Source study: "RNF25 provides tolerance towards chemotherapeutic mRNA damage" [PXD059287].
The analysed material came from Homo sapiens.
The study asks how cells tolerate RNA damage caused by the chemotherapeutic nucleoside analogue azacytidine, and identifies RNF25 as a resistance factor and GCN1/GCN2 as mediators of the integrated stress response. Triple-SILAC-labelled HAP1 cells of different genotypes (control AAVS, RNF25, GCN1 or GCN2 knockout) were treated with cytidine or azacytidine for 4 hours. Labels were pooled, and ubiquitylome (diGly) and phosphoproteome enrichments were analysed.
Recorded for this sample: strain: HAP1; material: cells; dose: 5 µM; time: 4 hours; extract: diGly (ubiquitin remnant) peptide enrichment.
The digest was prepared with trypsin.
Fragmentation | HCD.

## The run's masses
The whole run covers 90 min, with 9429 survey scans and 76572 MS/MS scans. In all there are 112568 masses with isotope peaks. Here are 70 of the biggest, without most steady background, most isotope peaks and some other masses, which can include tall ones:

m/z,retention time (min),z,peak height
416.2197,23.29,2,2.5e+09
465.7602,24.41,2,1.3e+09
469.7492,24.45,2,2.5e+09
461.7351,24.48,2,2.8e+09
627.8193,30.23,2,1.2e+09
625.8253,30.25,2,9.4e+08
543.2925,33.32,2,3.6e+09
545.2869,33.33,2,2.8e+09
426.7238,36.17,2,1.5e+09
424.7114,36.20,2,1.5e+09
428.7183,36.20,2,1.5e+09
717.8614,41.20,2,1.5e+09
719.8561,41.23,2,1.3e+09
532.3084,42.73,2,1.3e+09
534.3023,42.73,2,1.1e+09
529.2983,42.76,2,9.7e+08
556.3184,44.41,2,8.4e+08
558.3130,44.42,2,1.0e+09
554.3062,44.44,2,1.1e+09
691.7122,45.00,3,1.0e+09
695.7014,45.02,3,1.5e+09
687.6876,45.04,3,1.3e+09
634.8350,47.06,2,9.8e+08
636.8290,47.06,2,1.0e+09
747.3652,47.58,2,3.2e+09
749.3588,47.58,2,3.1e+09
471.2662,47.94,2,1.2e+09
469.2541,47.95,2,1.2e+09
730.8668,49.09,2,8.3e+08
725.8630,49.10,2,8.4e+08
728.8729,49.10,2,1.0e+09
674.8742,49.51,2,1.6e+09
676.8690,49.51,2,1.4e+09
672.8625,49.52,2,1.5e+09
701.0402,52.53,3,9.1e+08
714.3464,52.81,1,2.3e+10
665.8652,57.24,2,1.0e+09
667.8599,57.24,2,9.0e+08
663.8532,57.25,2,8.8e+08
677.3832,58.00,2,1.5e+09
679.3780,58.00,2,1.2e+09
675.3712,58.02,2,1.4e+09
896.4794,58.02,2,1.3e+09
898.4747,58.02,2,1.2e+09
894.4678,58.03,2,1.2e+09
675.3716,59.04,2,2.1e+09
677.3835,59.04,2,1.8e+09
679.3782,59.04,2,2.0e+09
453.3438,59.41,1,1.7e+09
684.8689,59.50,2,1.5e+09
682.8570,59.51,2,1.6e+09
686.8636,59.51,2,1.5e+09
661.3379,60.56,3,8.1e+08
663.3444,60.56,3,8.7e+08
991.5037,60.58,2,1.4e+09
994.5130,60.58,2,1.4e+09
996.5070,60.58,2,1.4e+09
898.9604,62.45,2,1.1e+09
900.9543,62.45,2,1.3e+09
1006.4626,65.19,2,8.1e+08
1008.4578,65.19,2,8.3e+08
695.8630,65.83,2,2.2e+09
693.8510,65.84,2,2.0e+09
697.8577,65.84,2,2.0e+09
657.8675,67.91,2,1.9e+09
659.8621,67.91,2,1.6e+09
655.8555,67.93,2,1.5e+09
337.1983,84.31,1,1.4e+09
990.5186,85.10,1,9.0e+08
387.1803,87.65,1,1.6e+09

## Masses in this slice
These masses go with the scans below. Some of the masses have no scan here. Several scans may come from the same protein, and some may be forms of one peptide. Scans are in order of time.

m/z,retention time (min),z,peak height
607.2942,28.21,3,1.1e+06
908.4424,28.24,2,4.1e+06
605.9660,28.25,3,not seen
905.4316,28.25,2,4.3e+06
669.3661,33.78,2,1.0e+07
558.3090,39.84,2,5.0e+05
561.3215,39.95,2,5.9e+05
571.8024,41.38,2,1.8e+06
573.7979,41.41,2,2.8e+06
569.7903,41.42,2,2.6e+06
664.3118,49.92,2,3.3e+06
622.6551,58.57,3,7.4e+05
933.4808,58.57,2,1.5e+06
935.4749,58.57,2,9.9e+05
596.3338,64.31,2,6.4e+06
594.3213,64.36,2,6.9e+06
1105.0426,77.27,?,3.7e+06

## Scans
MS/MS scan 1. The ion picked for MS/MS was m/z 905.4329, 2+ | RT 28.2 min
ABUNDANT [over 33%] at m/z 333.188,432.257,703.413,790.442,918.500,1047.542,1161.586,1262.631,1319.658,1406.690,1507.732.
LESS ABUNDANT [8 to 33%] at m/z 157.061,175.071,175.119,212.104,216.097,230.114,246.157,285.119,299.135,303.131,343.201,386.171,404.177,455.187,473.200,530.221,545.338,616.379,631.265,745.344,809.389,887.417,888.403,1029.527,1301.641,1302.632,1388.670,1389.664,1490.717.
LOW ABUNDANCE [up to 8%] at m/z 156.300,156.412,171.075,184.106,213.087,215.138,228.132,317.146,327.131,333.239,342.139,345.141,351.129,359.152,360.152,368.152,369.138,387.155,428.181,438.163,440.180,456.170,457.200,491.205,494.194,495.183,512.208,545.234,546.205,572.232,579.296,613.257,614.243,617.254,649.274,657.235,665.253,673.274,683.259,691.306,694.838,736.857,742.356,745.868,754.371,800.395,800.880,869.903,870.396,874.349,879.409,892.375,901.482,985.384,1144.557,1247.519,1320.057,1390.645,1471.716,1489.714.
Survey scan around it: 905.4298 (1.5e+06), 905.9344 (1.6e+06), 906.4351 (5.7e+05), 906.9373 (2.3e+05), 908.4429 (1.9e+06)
Annotation: 157.061: b2-H2O, 175.071: b2, 175.119: y1, 212.104: internal QT-H2O, 216.097: internal SQ, 230.114: internal QT, 246.157: y2, 285.119: b3-H2O, 299.135: internal SQT-H2O, 303.131: b3, 317.146: internal SQT, 327.131: internal TNE-H2O, 333.188: y3, 345.141: internal TNE, 360.152: internal SGTN, 386.171: b4-H2O, 387.155: b4-NH3, 404.177: b4, 432.257: y4, 473.200: b5-H2O, 491.205: b5, 530.221: b6-H2O, 545.338: y5, 616.379: y6, 631.265: b7-H2O, 649.274: b7, 694.838: y14-H2O++, 703.413: y7, 754.371: y15++, 790.442: y8, 809.389: y16-H2O++, 874.349: b9-H2O, 901.482: y9-NH3, 918.500: y9, 1029.527: y10-H2O, 1047.542: y10, 1144.557: y11-NH3, 1161.586: y11, 1247.519: b13-H2O, 1262.631: y12, 1301.641: y13-H2O, 1302.632: y13-NH3, 1319.658: y13, 1388.670: y14-H2O, 1389.664: y14-NH3, 1406.690: y14, 1489.714: y15-H2O, 1490.717: y15-NH3, 1507.732: y15
Best candidate: SSQTSGTNEQSSAIVSAR
Confidence: 99%
Other candidates: n/a
Source protein: General vesicular transport factor p115 (USO1, O60763)

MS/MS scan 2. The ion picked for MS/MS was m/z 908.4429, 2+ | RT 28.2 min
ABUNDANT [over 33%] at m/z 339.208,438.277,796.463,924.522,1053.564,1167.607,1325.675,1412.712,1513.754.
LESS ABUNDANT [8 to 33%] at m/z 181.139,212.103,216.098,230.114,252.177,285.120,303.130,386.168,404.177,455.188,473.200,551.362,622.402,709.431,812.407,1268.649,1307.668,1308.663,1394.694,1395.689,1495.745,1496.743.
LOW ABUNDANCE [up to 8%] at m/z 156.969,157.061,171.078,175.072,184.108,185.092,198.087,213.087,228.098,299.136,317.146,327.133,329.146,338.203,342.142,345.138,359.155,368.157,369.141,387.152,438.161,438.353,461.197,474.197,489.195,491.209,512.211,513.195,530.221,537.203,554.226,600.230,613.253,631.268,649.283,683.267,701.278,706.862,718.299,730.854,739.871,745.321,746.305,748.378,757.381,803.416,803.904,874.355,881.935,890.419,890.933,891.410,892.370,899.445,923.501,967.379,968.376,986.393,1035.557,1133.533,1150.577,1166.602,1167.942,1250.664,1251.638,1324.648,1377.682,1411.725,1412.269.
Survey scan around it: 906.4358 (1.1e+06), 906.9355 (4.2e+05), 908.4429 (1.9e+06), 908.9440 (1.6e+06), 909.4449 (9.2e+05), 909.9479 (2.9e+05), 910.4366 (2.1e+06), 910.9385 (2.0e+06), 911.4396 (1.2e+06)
Against scan 1, this peptide measures about 6.02 Da heavier. Shared peaks include scan 1's b2, b3, b4, b5 and b7. Moved by the same mass: that scan's y1 to 181.139, y2 to 252.177, y3 to 339.208, y4 to 438.277, y5 to 551.362.
Annotation: 157.061: b2-H2O, 175.072: b2, 181.139: y1, 198.087: internal SQ-H2O, 212.103: internal QT-H2O, 216.098: internal SQ, 230.114: internal QT, 252.177: y2, 285.120: b3-H2O, 299.136: internal SQT-H2O, 303.130: b3, 317.146: internal SQT, 327.133: internal TNE-H2O, 339.208: y3, 345.138: internal TNE, 386.168: b4-H2O, 387.152: b4-NH3, 404.177: b4, 438.277: y4, 473.200: b5-H2O, 491.209: b5, 530.221: b6-H2O, 551.362: y5, 622.402: y6, 631.268: b7-H2O, 649.283: b7, 706.862: y14++, 709.431: y7, 748.378: y15-H2O++, 757.381: y15++, 796.463: y8, 812.407: y16-H2O++, 874.355: b9-H2O, 892.370: b9, 899.445: precursor-H2O++, 924.522: y9, 1035.557: y10-H2O, 1053.564: y10, 1150.577: y11-NH3, 1167.607: y11, 1251.638: y12-NH3, 1268.649: y12, 1307.668: y13-H2O, 1308.663: y13-H2O isotope, 1325.675: y13, 1394.694: y14-H2O, 1395.689: y14-NH3, 1412.712: y14, 1495.745: y15-H2O, 1496.743: y15-NH3, 1513.754: y15
Best candidate: SSQTSGTNEQSSAIVSAR[+6.0201]
Confidence: 99%
Other candidates: n/a
Source protein: General vesicular transport factor p115 (USO1, O60763)

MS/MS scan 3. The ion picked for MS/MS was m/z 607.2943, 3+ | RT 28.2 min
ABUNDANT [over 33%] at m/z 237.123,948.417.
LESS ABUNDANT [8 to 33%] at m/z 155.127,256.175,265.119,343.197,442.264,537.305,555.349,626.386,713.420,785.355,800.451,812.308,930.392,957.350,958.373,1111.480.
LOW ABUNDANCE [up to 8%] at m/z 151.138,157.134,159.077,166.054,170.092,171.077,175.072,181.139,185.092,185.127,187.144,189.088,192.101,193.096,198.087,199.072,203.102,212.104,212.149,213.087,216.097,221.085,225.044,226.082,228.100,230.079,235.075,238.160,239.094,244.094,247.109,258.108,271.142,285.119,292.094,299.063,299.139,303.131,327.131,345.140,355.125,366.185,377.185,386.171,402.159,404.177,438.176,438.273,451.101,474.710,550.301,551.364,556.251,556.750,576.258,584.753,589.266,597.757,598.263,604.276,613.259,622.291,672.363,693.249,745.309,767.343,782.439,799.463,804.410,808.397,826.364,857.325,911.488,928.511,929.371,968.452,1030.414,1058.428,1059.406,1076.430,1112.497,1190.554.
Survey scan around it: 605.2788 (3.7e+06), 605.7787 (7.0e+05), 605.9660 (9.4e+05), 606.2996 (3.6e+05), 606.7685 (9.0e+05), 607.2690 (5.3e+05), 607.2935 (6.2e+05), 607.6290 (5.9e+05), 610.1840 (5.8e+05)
Against scan 1, this peptide measures about 10.01 Da heavier. The peaks in common include that scan's b2, b3 and b4. Moved by the same mass: that scan's y1 to 185.127, y3 to 343.197, y4 to 442.264, y5 to 555.349, y6 to 626.386.
Annotation: 175.072: b2, 185.127: y1, 285.119: b3-H2O, 303.131: b3, 327.131: internal TNE-H2O, 343.197: y3, 345.140: internal TNE, 386.171: b4-H2O, 402.159: internal GTNE, 404.177: b4, 442.264: y4, 555.349: y5, 626.386: y6, 713.420: y7, 745.309: b8-H2O, 782.439: y8-H2O, 800.451: y8, 911.488: y9-NH3, 928.511: y9
Best candidate: SSQTSGTNEQSSAIVSAR[+10.0083]
Confidence: 99%
Other candidates: n/a
Source protein: General vesicular transport factor p115 (USO1, O60763)

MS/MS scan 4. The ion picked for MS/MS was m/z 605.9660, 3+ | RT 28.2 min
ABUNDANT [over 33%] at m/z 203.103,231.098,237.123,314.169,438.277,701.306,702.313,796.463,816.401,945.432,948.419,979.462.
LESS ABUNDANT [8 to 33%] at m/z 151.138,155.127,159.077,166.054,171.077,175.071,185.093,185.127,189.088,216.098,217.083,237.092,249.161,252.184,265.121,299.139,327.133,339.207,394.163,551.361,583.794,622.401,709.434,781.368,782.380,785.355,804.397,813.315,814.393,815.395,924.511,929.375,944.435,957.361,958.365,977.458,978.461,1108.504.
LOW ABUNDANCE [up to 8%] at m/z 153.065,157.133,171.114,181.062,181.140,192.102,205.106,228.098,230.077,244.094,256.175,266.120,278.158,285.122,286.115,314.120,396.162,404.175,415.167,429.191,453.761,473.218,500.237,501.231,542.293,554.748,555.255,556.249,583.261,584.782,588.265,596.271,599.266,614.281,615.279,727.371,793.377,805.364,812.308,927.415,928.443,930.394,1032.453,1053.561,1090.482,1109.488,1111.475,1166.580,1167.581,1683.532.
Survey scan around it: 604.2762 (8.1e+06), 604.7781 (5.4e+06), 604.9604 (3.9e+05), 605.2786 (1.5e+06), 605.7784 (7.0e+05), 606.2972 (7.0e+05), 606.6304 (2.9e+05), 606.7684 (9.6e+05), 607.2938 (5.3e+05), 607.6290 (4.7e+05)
The same neutral mass as scan 2, at another charge and at about the same time. The peaks in common include scan 2's y3, y4, y5, y6, y7, y8, y9 and y10.
Annotation: 175.071: b2, 181.140: y1, 285.122: b3-H2O, 339.207: y3, 404.175: b4, 438.277: y4, 453.761: y9-H2O++, 551.361: y5, 622.401: y6, 709.434: y7, 796.463: y8, 924.511: y9, 1053.561: y10
Best candidate: SSQTSGTNEQSSAIVSAR[+6.0201]
Confidence: 99%
Other candidates: n/a
Source protein: General vesicular transport factor p115 (USO1, O60763)

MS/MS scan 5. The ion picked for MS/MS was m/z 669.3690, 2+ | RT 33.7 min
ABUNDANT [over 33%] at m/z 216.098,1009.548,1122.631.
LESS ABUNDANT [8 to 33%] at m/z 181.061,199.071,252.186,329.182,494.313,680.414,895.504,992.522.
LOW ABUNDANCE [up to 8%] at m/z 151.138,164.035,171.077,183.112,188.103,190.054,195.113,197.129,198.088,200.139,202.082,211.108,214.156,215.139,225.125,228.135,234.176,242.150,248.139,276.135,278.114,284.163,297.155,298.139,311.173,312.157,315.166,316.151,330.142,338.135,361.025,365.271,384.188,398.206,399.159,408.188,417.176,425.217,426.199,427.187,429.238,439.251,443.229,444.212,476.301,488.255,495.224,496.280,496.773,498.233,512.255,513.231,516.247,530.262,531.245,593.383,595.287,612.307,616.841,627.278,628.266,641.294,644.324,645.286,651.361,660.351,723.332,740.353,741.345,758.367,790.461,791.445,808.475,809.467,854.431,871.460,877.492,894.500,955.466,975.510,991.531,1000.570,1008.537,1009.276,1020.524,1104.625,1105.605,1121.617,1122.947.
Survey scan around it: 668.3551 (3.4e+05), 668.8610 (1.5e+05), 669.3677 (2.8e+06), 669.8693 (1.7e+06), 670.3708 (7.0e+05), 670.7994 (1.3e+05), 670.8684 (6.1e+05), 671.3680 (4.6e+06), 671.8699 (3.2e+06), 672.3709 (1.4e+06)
Annotation: 151.138: y1, 188.103: a2, 197.129: internal IT-H2O, 198.088: b2-H2O, 199.071: b2-NH3, 200.139: internal LN-CO, 202.082: internal NS, 214.156: internal QL-CO, 215.139: internal IT, 216.098: b2, 228.135: internal LN, 234.176: y2-H2O, 242.150: internal QL, 252.186: y2, 297.155: internal LNS-H2O, 298.139: internal SVE-H2O, 311.173: b3-H2O, 312.157: b3-NH3, 315.166: internal LNS, 316.151: internal SVE, 329.182: b3, 330.142: internal NSQ, 365.271: y3, 417.176: internal NSQS, 425.217: b4-H2O, 426.199: b4-NH3, 429.238: internal SVEI, 439.251: y8-H2O++, 443.229: b4, 444.212: internal QSVE, 476.301: y4-H2O, 494.313: y4, 513.231: b5-NH3, 530.262: b5, 593.383: y5, 616.841: y11-H2O++, 641.294: b6-NH3, 680.414: y6, 790.461: y7-H2O, 791.445: y7-NH3, 808.475: y7, 877.492: y8-H2O, 895.504: y8, 991.531: y9-H2O, 992.522: y9-NH3, 1009.548: y9, 1104.625: y10-H2O, 1105.605: y10-NH3, 1122.631: y10
Best candidate: SQLNSQSVEITK[+4.0251]
Confidence: 99%
Other candidates: n/a
Source protein: General vesicular transport factor p115 (USO1, O60763)

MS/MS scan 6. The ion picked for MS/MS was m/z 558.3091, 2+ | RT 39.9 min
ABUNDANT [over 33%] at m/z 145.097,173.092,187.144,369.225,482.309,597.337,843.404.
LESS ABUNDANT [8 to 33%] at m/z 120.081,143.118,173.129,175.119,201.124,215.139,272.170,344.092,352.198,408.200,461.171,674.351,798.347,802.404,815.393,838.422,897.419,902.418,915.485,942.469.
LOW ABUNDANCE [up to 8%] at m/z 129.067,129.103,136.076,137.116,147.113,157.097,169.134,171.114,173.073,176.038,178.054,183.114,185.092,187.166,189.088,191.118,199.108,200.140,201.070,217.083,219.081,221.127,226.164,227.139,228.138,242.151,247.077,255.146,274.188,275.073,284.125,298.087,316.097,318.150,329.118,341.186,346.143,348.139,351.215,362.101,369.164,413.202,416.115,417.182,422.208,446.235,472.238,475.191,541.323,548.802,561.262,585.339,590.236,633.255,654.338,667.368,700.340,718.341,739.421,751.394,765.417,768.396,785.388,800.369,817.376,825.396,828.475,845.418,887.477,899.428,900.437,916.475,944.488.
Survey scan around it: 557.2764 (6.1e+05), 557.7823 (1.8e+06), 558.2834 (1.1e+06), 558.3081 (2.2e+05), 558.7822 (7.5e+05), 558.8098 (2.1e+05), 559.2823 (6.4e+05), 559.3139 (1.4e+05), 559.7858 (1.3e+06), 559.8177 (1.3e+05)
Annotation: 173.129: a2, 175.119: y1, 183.114: b2-H2O, 201.124: b2, 255.146: y2-NH3, 272.170: y2, 446.235: y4, 561.262: y5, 674.351: y6, 785.388: y7-NH3, 802.404: y7, 915.485: y8
Best candidate: TVIQLDSSPR
Confidence: 90%
Other candidates: n/a
Source protein: Alpha-mannosidase 2x (MAN2A2, P49641)

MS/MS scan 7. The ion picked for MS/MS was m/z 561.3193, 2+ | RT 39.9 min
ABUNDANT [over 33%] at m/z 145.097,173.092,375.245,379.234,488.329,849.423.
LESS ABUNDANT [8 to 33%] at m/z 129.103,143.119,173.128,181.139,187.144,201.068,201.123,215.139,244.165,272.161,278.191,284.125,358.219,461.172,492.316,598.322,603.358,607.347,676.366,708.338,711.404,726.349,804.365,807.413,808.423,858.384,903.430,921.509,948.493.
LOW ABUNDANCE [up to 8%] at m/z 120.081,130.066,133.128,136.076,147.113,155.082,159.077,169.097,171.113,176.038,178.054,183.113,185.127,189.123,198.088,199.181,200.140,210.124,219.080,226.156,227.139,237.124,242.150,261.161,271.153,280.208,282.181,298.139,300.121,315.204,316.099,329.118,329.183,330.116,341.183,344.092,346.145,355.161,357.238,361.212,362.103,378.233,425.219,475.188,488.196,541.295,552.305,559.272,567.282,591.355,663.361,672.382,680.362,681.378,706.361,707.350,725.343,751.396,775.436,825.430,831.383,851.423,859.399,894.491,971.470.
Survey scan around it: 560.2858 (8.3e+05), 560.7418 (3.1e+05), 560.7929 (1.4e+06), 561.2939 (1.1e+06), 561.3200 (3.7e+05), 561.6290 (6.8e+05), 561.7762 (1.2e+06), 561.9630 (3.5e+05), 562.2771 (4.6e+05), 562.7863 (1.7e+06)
Compared with scan 6, this peptide measures about 6.02 Da heavier. The peaks in common include scan 6's b2. Shifted by that mass: that scan's y1 to 181.139, y2 to 278.191, y5 to 567.282, y6 to 680.362, y7 to 808.423.
Annotation: 173.128: a2, 181.139: y1, 183.113: b2-H2O, 201.123: b2, 278.191: y2, 552.305: precursor-H2O++, 567.282: y5, 680.362: y6, 808.423: y7, 921.509: y8
Best candidate: TVIQLDSSPR[+6.0201]
Confidence: 65%
Other candidates: n/a
Source protein: Alpha-mannosidase 2x (MAN2A2, P49641), if the peptide is right

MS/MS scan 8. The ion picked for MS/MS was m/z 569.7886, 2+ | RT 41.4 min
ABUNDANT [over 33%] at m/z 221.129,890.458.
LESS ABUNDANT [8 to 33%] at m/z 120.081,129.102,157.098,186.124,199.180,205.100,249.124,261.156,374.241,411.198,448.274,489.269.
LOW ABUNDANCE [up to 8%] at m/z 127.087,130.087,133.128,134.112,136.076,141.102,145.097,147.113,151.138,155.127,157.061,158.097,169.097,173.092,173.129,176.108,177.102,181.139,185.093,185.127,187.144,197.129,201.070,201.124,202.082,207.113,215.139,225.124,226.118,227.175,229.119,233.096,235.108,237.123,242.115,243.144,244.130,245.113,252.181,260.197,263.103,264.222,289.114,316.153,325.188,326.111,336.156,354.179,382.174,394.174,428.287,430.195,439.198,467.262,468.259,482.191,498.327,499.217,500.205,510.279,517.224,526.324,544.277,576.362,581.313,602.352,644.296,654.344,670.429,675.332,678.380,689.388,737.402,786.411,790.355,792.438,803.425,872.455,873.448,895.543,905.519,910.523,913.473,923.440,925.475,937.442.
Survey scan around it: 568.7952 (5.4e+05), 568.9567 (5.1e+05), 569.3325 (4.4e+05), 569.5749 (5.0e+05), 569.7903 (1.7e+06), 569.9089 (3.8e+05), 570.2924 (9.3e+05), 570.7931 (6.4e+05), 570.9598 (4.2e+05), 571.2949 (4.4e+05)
Annotation: 120.081: immonium F, 129.102: y1-H2O, 130.087: y1-NH3, 147.113: y1, 173.129: internal SL-CO, 201.124: internal SL, 202.082: internal SN, 207.113: internal FS-CO, 221.129: a2, 229.119: internal LD, 235.108: internal FS, 243.144: y2-H2O, 244.130: y2-NH3, 249.124: b2, 261.156: y2, 289.114: internal SNS, 316.153: internal SLD, 336.156: b3, 374.241: y3, 430.195: internal NSLD, 489.269: y4, 602.352: y5, 689.388: y6, 803.425: y7, 872.455: y8-H2O, 890.458: y8
Best candidate: TFSNSLDLNK
Confidence: 99%
Other candidates: n/a
Source protein: Transcription termination factor 1, mitochondrial (MTERF1, Q99551)

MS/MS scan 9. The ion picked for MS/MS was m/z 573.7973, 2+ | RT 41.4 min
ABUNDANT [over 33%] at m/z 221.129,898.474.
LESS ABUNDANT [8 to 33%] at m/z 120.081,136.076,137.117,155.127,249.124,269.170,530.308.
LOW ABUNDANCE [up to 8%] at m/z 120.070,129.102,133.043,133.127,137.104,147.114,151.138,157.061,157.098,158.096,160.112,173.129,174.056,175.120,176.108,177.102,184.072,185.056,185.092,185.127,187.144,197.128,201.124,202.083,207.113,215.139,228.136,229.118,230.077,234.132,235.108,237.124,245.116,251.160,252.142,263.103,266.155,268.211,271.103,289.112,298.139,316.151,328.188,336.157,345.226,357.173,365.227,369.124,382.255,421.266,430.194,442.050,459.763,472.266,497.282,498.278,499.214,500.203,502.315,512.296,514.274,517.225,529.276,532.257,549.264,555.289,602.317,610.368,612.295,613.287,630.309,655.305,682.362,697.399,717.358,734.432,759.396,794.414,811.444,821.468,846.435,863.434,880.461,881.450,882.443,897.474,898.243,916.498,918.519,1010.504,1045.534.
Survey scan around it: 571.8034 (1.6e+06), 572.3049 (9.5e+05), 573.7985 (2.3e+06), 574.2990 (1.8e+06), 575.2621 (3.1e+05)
Against scan 8, the neutral mass is about 8.02 Da heavier. Recurring here: that scan's b2 and b3. Moved by the same mass: scan 8's y1 to 155.127, y2 to 269.170, y3 to 382.255, y4 to 497.282, y5 to 610.368.
Annotation: 120.081: immonium F, 137.117: y1-H2O, 155.127: y1, 173.129: internal SL-CO, 184.072: internal SN-H2O, 201.124: internal SL, 202.083: internal SN, 207.113: internal FS-CO, 221.129: a2, 228.136: internal LN, 229.118: internal LD, 235.108: internal FS, 249.124: b2, 251.160: y2-H2O, 252.142: y2-NH3, 269.170: y2, 271.103: internal SNS-H2O, 289.112: internal SNS, 298.139: internal SLD-H2O, 316.151: internal SLD, 336.157: b3, 365.227: y3-NH3, 382.255: y3, 430.194: internal NSLD, 497.282: y4, 514.274: y9-H2O++, 610.368: y5, 697.399: y6, 794.414: y7-NH3, 811.444: y7, 880.461: y8-H2O, 881.450: y8-NH3, 898.474: y8, 1045.534: y9
Best candidate: TFSNSLDLNK[+8.0142]
Confidence: 99%
Other candidates: n/a
Source protein: Transcription termination factor 1, mitochondrial (MTERF1, Q99551)

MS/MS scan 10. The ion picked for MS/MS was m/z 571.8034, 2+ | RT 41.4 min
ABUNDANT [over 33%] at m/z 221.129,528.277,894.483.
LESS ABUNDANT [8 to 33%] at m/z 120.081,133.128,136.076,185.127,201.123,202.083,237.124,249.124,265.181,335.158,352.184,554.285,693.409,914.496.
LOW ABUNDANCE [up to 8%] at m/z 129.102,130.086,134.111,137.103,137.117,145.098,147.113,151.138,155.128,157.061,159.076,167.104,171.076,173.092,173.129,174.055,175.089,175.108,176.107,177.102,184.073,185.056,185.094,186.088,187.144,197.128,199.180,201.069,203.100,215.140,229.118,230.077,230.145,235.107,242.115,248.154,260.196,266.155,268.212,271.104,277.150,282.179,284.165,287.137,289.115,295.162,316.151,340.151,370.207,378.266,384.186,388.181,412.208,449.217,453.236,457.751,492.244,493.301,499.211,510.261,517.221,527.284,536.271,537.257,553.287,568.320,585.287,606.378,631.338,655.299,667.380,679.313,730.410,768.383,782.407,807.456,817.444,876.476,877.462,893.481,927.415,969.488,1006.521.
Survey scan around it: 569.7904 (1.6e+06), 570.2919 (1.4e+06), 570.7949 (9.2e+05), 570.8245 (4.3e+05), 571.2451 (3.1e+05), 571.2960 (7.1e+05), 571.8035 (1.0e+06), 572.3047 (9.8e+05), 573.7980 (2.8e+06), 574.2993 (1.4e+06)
Relative to scan 8, this peptide measures about 4.03 Da heavier. Shared peaks include that scan's b2. Shifted by that mass: scan 8's y1 to 151.138, y2 to 265.181, y3 to 378.266, y5 to 606.378, y6 to 693.409.
Annotation: 120.081: immonium F, 133.128: y1-H2O, 134.111: y1-NH3, 151.138: y1, 221.129: a2, 248.154: y2-NH3, 249.124: b2, 265.181: y2, 271.104: internal SNS-H2O, 289.115: internal SNS, 316.151: internal SLD, 378.266: y3, 606.378: y5, 693.409: y6, 807.456: y7, 876.476: y8-H2O, 877.462: y8-NH3, 894.483: y8
Best candidate: TFSNSLDLNK[+4.0251]
Confidence: 99%
Other candidates: n/a
Source protein: Transcription termination factor 1, mitochondrial (MTERF1, Q99551)

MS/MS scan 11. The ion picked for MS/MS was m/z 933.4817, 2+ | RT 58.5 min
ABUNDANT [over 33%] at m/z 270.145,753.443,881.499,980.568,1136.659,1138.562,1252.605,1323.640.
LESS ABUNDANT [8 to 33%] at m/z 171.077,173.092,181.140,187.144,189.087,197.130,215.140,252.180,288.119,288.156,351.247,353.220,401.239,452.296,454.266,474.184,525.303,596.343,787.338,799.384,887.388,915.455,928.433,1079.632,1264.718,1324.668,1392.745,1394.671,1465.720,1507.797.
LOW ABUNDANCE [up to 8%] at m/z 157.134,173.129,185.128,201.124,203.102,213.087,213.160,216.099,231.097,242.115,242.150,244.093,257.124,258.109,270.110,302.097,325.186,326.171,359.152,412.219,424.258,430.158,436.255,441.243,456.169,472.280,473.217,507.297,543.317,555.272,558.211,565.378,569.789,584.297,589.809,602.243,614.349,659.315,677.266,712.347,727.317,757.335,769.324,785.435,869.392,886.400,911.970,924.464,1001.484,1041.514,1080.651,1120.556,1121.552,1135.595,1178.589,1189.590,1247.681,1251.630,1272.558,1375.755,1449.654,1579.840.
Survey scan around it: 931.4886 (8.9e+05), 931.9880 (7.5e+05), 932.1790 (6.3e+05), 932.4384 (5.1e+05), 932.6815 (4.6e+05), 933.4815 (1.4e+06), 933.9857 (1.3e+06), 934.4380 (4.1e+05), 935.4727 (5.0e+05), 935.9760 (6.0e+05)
Annotation: 173.092: b2, 181.140: y1, 258.109: internal ADA, 270.110: b3-H2O, 288.119: b3, 302.097: internal DAD, 351.247: y3, 359.152: b4, 430.158: internal DADQ, 452.296: y4, 456.169: b5-H2O, 474.184: b5, 565.378: y5, 602.243: b6, 753.443: y7, 881.499: y8, 886.400: b9, 924.464: precursor-H2O++, 980.568: y9, 1079.632: y10, 1136.659: y11, 1247.681: y12-NH3, 1264.718: y12, 1375.755: y13-NH3, 1507.797: y14
Best candidate: TADADQQGVVQGMITGIR[+6.0201]
Confidence: 99%
Other candidates: n/a
Source protein: Hippocampus abundant transcript 1 protein (MFSD14A, Q96MC6)

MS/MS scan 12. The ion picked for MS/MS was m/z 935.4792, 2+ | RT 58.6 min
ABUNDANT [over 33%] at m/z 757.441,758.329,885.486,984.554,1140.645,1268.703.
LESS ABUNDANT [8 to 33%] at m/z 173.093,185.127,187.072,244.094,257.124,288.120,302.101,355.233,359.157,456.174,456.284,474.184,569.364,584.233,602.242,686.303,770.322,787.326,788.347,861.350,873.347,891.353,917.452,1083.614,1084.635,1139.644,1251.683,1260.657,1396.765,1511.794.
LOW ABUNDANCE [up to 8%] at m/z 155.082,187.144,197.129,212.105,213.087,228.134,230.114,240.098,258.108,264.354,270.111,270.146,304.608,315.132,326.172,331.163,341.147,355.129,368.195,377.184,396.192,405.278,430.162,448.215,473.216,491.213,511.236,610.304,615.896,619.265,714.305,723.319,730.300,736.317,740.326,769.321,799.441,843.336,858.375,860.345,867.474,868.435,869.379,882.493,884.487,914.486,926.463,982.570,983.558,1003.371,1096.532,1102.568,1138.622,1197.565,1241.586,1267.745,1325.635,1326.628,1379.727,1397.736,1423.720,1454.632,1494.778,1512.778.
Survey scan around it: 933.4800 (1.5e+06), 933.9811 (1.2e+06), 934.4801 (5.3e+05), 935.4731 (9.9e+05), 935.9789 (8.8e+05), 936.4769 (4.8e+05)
Against scan 11, this peptide measures about 3.99 Da heavier. The peaks in common include that scan's b2, b3, b4, b5 and b6. Shifted by that mass: that scan's y3 to 355.233, y4 to 456.284, y5 to 569.364, y8 to 885.486, y9 to 984.554.
Annotation: 155.082: b2-H2O, 173.093: b2, 185.127: y1, 187.072: internal AD, 228.134: internal VQ, 244.094: internal DQ, 257.124: internal QQ, 258.108: internal ADA, 270.111: b3-H2O, 288.120: b3, 302.101: internal DAD, 315.132: internal ADQ, 331.163: a4, 341.147: b4-H2O, 355.233: y3, 359.157: b4, 456.174: b5-H2O, 456.284: y4, 474.184: b5, 569.364: y5, 584.233: b6-H2O, 602.242: b6, 730.300: b7, 769.321: b8-H2O, 787.326: b8, 867.474: y8-H2O, 885.486: y8, 926.463: precursor-H2O++, 984.554: y9, 1083.614: y10, 1140.645: y11, 1251.683: y12-NH3, 1268.703: y12, 1379.727: y13-NH3, 1396.765: y13, 1494.778: y14-NH3, 1511.794: y14
Best candidate: TADADQQGVVQGMITGIR[+10.0083]
Confidence: 99%
Other candidates: n/a
Source protein: Hippocampus abundant transcript 1 protein (MFSD14A, Q96MC6)

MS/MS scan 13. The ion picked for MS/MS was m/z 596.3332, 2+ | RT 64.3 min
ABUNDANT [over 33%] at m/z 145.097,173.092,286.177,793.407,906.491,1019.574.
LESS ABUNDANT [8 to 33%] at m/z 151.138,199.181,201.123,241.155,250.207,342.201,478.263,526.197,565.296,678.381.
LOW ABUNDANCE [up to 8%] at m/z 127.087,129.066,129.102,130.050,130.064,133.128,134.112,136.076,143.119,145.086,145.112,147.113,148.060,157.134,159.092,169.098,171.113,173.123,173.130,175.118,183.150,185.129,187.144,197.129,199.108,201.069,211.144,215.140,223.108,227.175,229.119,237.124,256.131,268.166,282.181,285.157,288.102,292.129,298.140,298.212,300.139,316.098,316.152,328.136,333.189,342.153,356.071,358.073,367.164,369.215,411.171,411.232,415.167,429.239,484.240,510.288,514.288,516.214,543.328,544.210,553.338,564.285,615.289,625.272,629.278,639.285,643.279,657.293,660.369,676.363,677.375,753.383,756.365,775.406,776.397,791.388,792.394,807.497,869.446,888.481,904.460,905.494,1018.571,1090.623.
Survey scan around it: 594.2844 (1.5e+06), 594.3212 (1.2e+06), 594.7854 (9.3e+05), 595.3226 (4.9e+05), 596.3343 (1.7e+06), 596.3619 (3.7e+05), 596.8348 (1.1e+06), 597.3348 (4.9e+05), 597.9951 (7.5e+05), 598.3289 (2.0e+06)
Annotation: 133.128: y1-H2O, 134.112: y1-NH3, 145.097: a2, 151.138: y1, 157.134: internal AL-CO, 173.092: b2, 173.130: internal IS-CO, 185.129: internal AL, 199.181: internal LL-CO, 201.123: internal IS, 227.175: internal LL, 229.119: internal LD, 250.207: y2, 268.166: b3-H2O, 286.177: b3, 288.102: internal SC[+125.0477]-CO, 298.140: internal DIS-H2O, 298.212: internal ALL, 300.139: internal C[+125.0477]V-CO, 316.098: internal SC[+125.0477], 316.152: internal DIS, 328.136: internal C[+125.0477]V, 342.201: internal LLD, 415.167: internal SC[+125.0477]V, 478.263: y3, 510.288: y8++, 514.288: b5, 544.210: internal DISC[+125.0477], 565.296: y4, 660.369: y5-H2O, 678.381: y5, 793.407: y6, 888.481: y7-H2O, 906.491: y7, 1019.574: y8, 1090.623: y9
Best candidate: TALLDISC[+125.0477]VK[+4.0251]
Confidence: 90%
Other candidates: n/a
Source protein: Long-chain-fatty-acid--CoA ligase 4 (ACSL4, O60488)

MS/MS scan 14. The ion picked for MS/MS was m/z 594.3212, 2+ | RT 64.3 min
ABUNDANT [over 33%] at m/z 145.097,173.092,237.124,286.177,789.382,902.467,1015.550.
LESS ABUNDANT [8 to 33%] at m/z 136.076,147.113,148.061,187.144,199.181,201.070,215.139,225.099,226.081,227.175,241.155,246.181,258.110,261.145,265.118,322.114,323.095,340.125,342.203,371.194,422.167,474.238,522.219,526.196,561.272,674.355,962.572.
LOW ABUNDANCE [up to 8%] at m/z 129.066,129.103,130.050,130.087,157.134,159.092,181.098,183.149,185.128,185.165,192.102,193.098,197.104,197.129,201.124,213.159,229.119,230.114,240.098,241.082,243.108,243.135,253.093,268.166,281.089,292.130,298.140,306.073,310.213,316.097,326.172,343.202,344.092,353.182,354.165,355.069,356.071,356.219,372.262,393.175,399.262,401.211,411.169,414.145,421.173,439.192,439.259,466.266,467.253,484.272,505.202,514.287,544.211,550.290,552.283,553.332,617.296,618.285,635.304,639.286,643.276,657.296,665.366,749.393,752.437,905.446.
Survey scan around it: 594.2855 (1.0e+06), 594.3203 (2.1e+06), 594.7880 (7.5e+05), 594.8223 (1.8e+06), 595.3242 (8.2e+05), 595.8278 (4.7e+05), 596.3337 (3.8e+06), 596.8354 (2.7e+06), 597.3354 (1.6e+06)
Relative to scan 13, the neutral mass is about 4.02 Da lighter. Shared peaks include that scan's b2, b3 and b5. Shifted by that mass: that scan's y1 to 147.113, y2 to 246.181, y3 to 474.238, y4 to 561.272, y5 to 674.355.
Annotation: 129.103: y1-H2O, 130.087: y1-NH3, 145.097: a2, 147.113: y1, 157.134: internal AL-CO, 173.092: b2, 185.128: internal AL, 199.181: internal LL-CO, 201.124: internal IS, 227.175: internal LL, 229.119: internal LD, 246.181: y2, 268.166: b3-H2O, 286.177: b3, 316.097: internal SC[+125.0477], 342.203: internal LLD, 399.262: b4, 474.238: y3, 514.287: b5, 544.211: internal DISC[+125.0477], 561.272: y4, 674.355: y5, 789.382: y6, 902.467: y7, 1015.550: y8
Best candidate: TALLDISC[+125.0477]VK
Confidence: 90%
Other candidates: n/a
Source protein: Long-chain-fatty-acid--CoA ligase 4 (ACSL4, O60488)

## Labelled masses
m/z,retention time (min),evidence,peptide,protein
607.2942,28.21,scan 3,SSQTSGTNEQSSAIVSAR[+10.0083],USO1
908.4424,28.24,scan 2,SSQTSGTNEQSSAIVSAR[+6.0201],USO1
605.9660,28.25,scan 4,SSQTSGTNEQSSAIVSAR[+6.0201],USO1
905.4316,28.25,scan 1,SSQTSGTNEQSSAIVSAR,USO1
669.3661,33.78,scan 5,SQLNSQSVEITK[+4.0251],USO1
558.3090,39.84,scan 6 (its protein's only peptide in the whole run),TVIQLDSSPR,MAN2A2 (rests on one peptide)
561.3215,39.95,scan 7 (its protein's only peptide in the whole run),TVIQLDSSPR[+6.0201] (uncertain),"MAN2A2, if the peptide is right (rests on one peptide)"
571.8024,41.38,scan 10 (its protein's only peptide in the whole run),TFSNSLDLNK[+4.0251],MTERF1 (rests on one peptide)
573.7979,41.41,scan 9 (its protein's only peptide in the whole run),TFSNSLDLNK[+8.0142],MTERF1 (rests on one peptide)
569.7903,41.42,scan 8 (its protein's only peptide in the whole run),TFSNSLDLNK,MTERF1 (rests on one peptide)
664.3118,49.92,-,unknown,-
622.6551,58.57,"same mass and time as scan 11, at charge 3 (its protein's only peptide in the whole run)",TADADQQGVVQGMITGIR[+6.0201],MFSD14A (rests on one peptide)
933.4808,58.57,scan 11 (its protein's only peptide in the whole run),TADADQQGVVQGMITGIR[+6.0201],MFSD14A (rests on one peptide)
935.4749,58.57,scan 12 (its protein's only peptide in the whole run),TADADQQGVVQGMITGIR[+10.0083],MFSD14A (rests on one peptide)
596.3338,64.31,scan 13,TALLDISC[+125.0477]VK[+4.0251],ACSL4
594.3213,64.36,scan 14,TALLDISC[+125.0477]VK,ACSL4
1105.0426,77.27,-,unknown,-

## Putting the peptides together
- Scans 1, 2, 3, 4 and 5: 2 peptides of General vesicular transport factor p115 (USO1, O60763). These scans cover residues 765-782 and 799-810 of its 962 residues.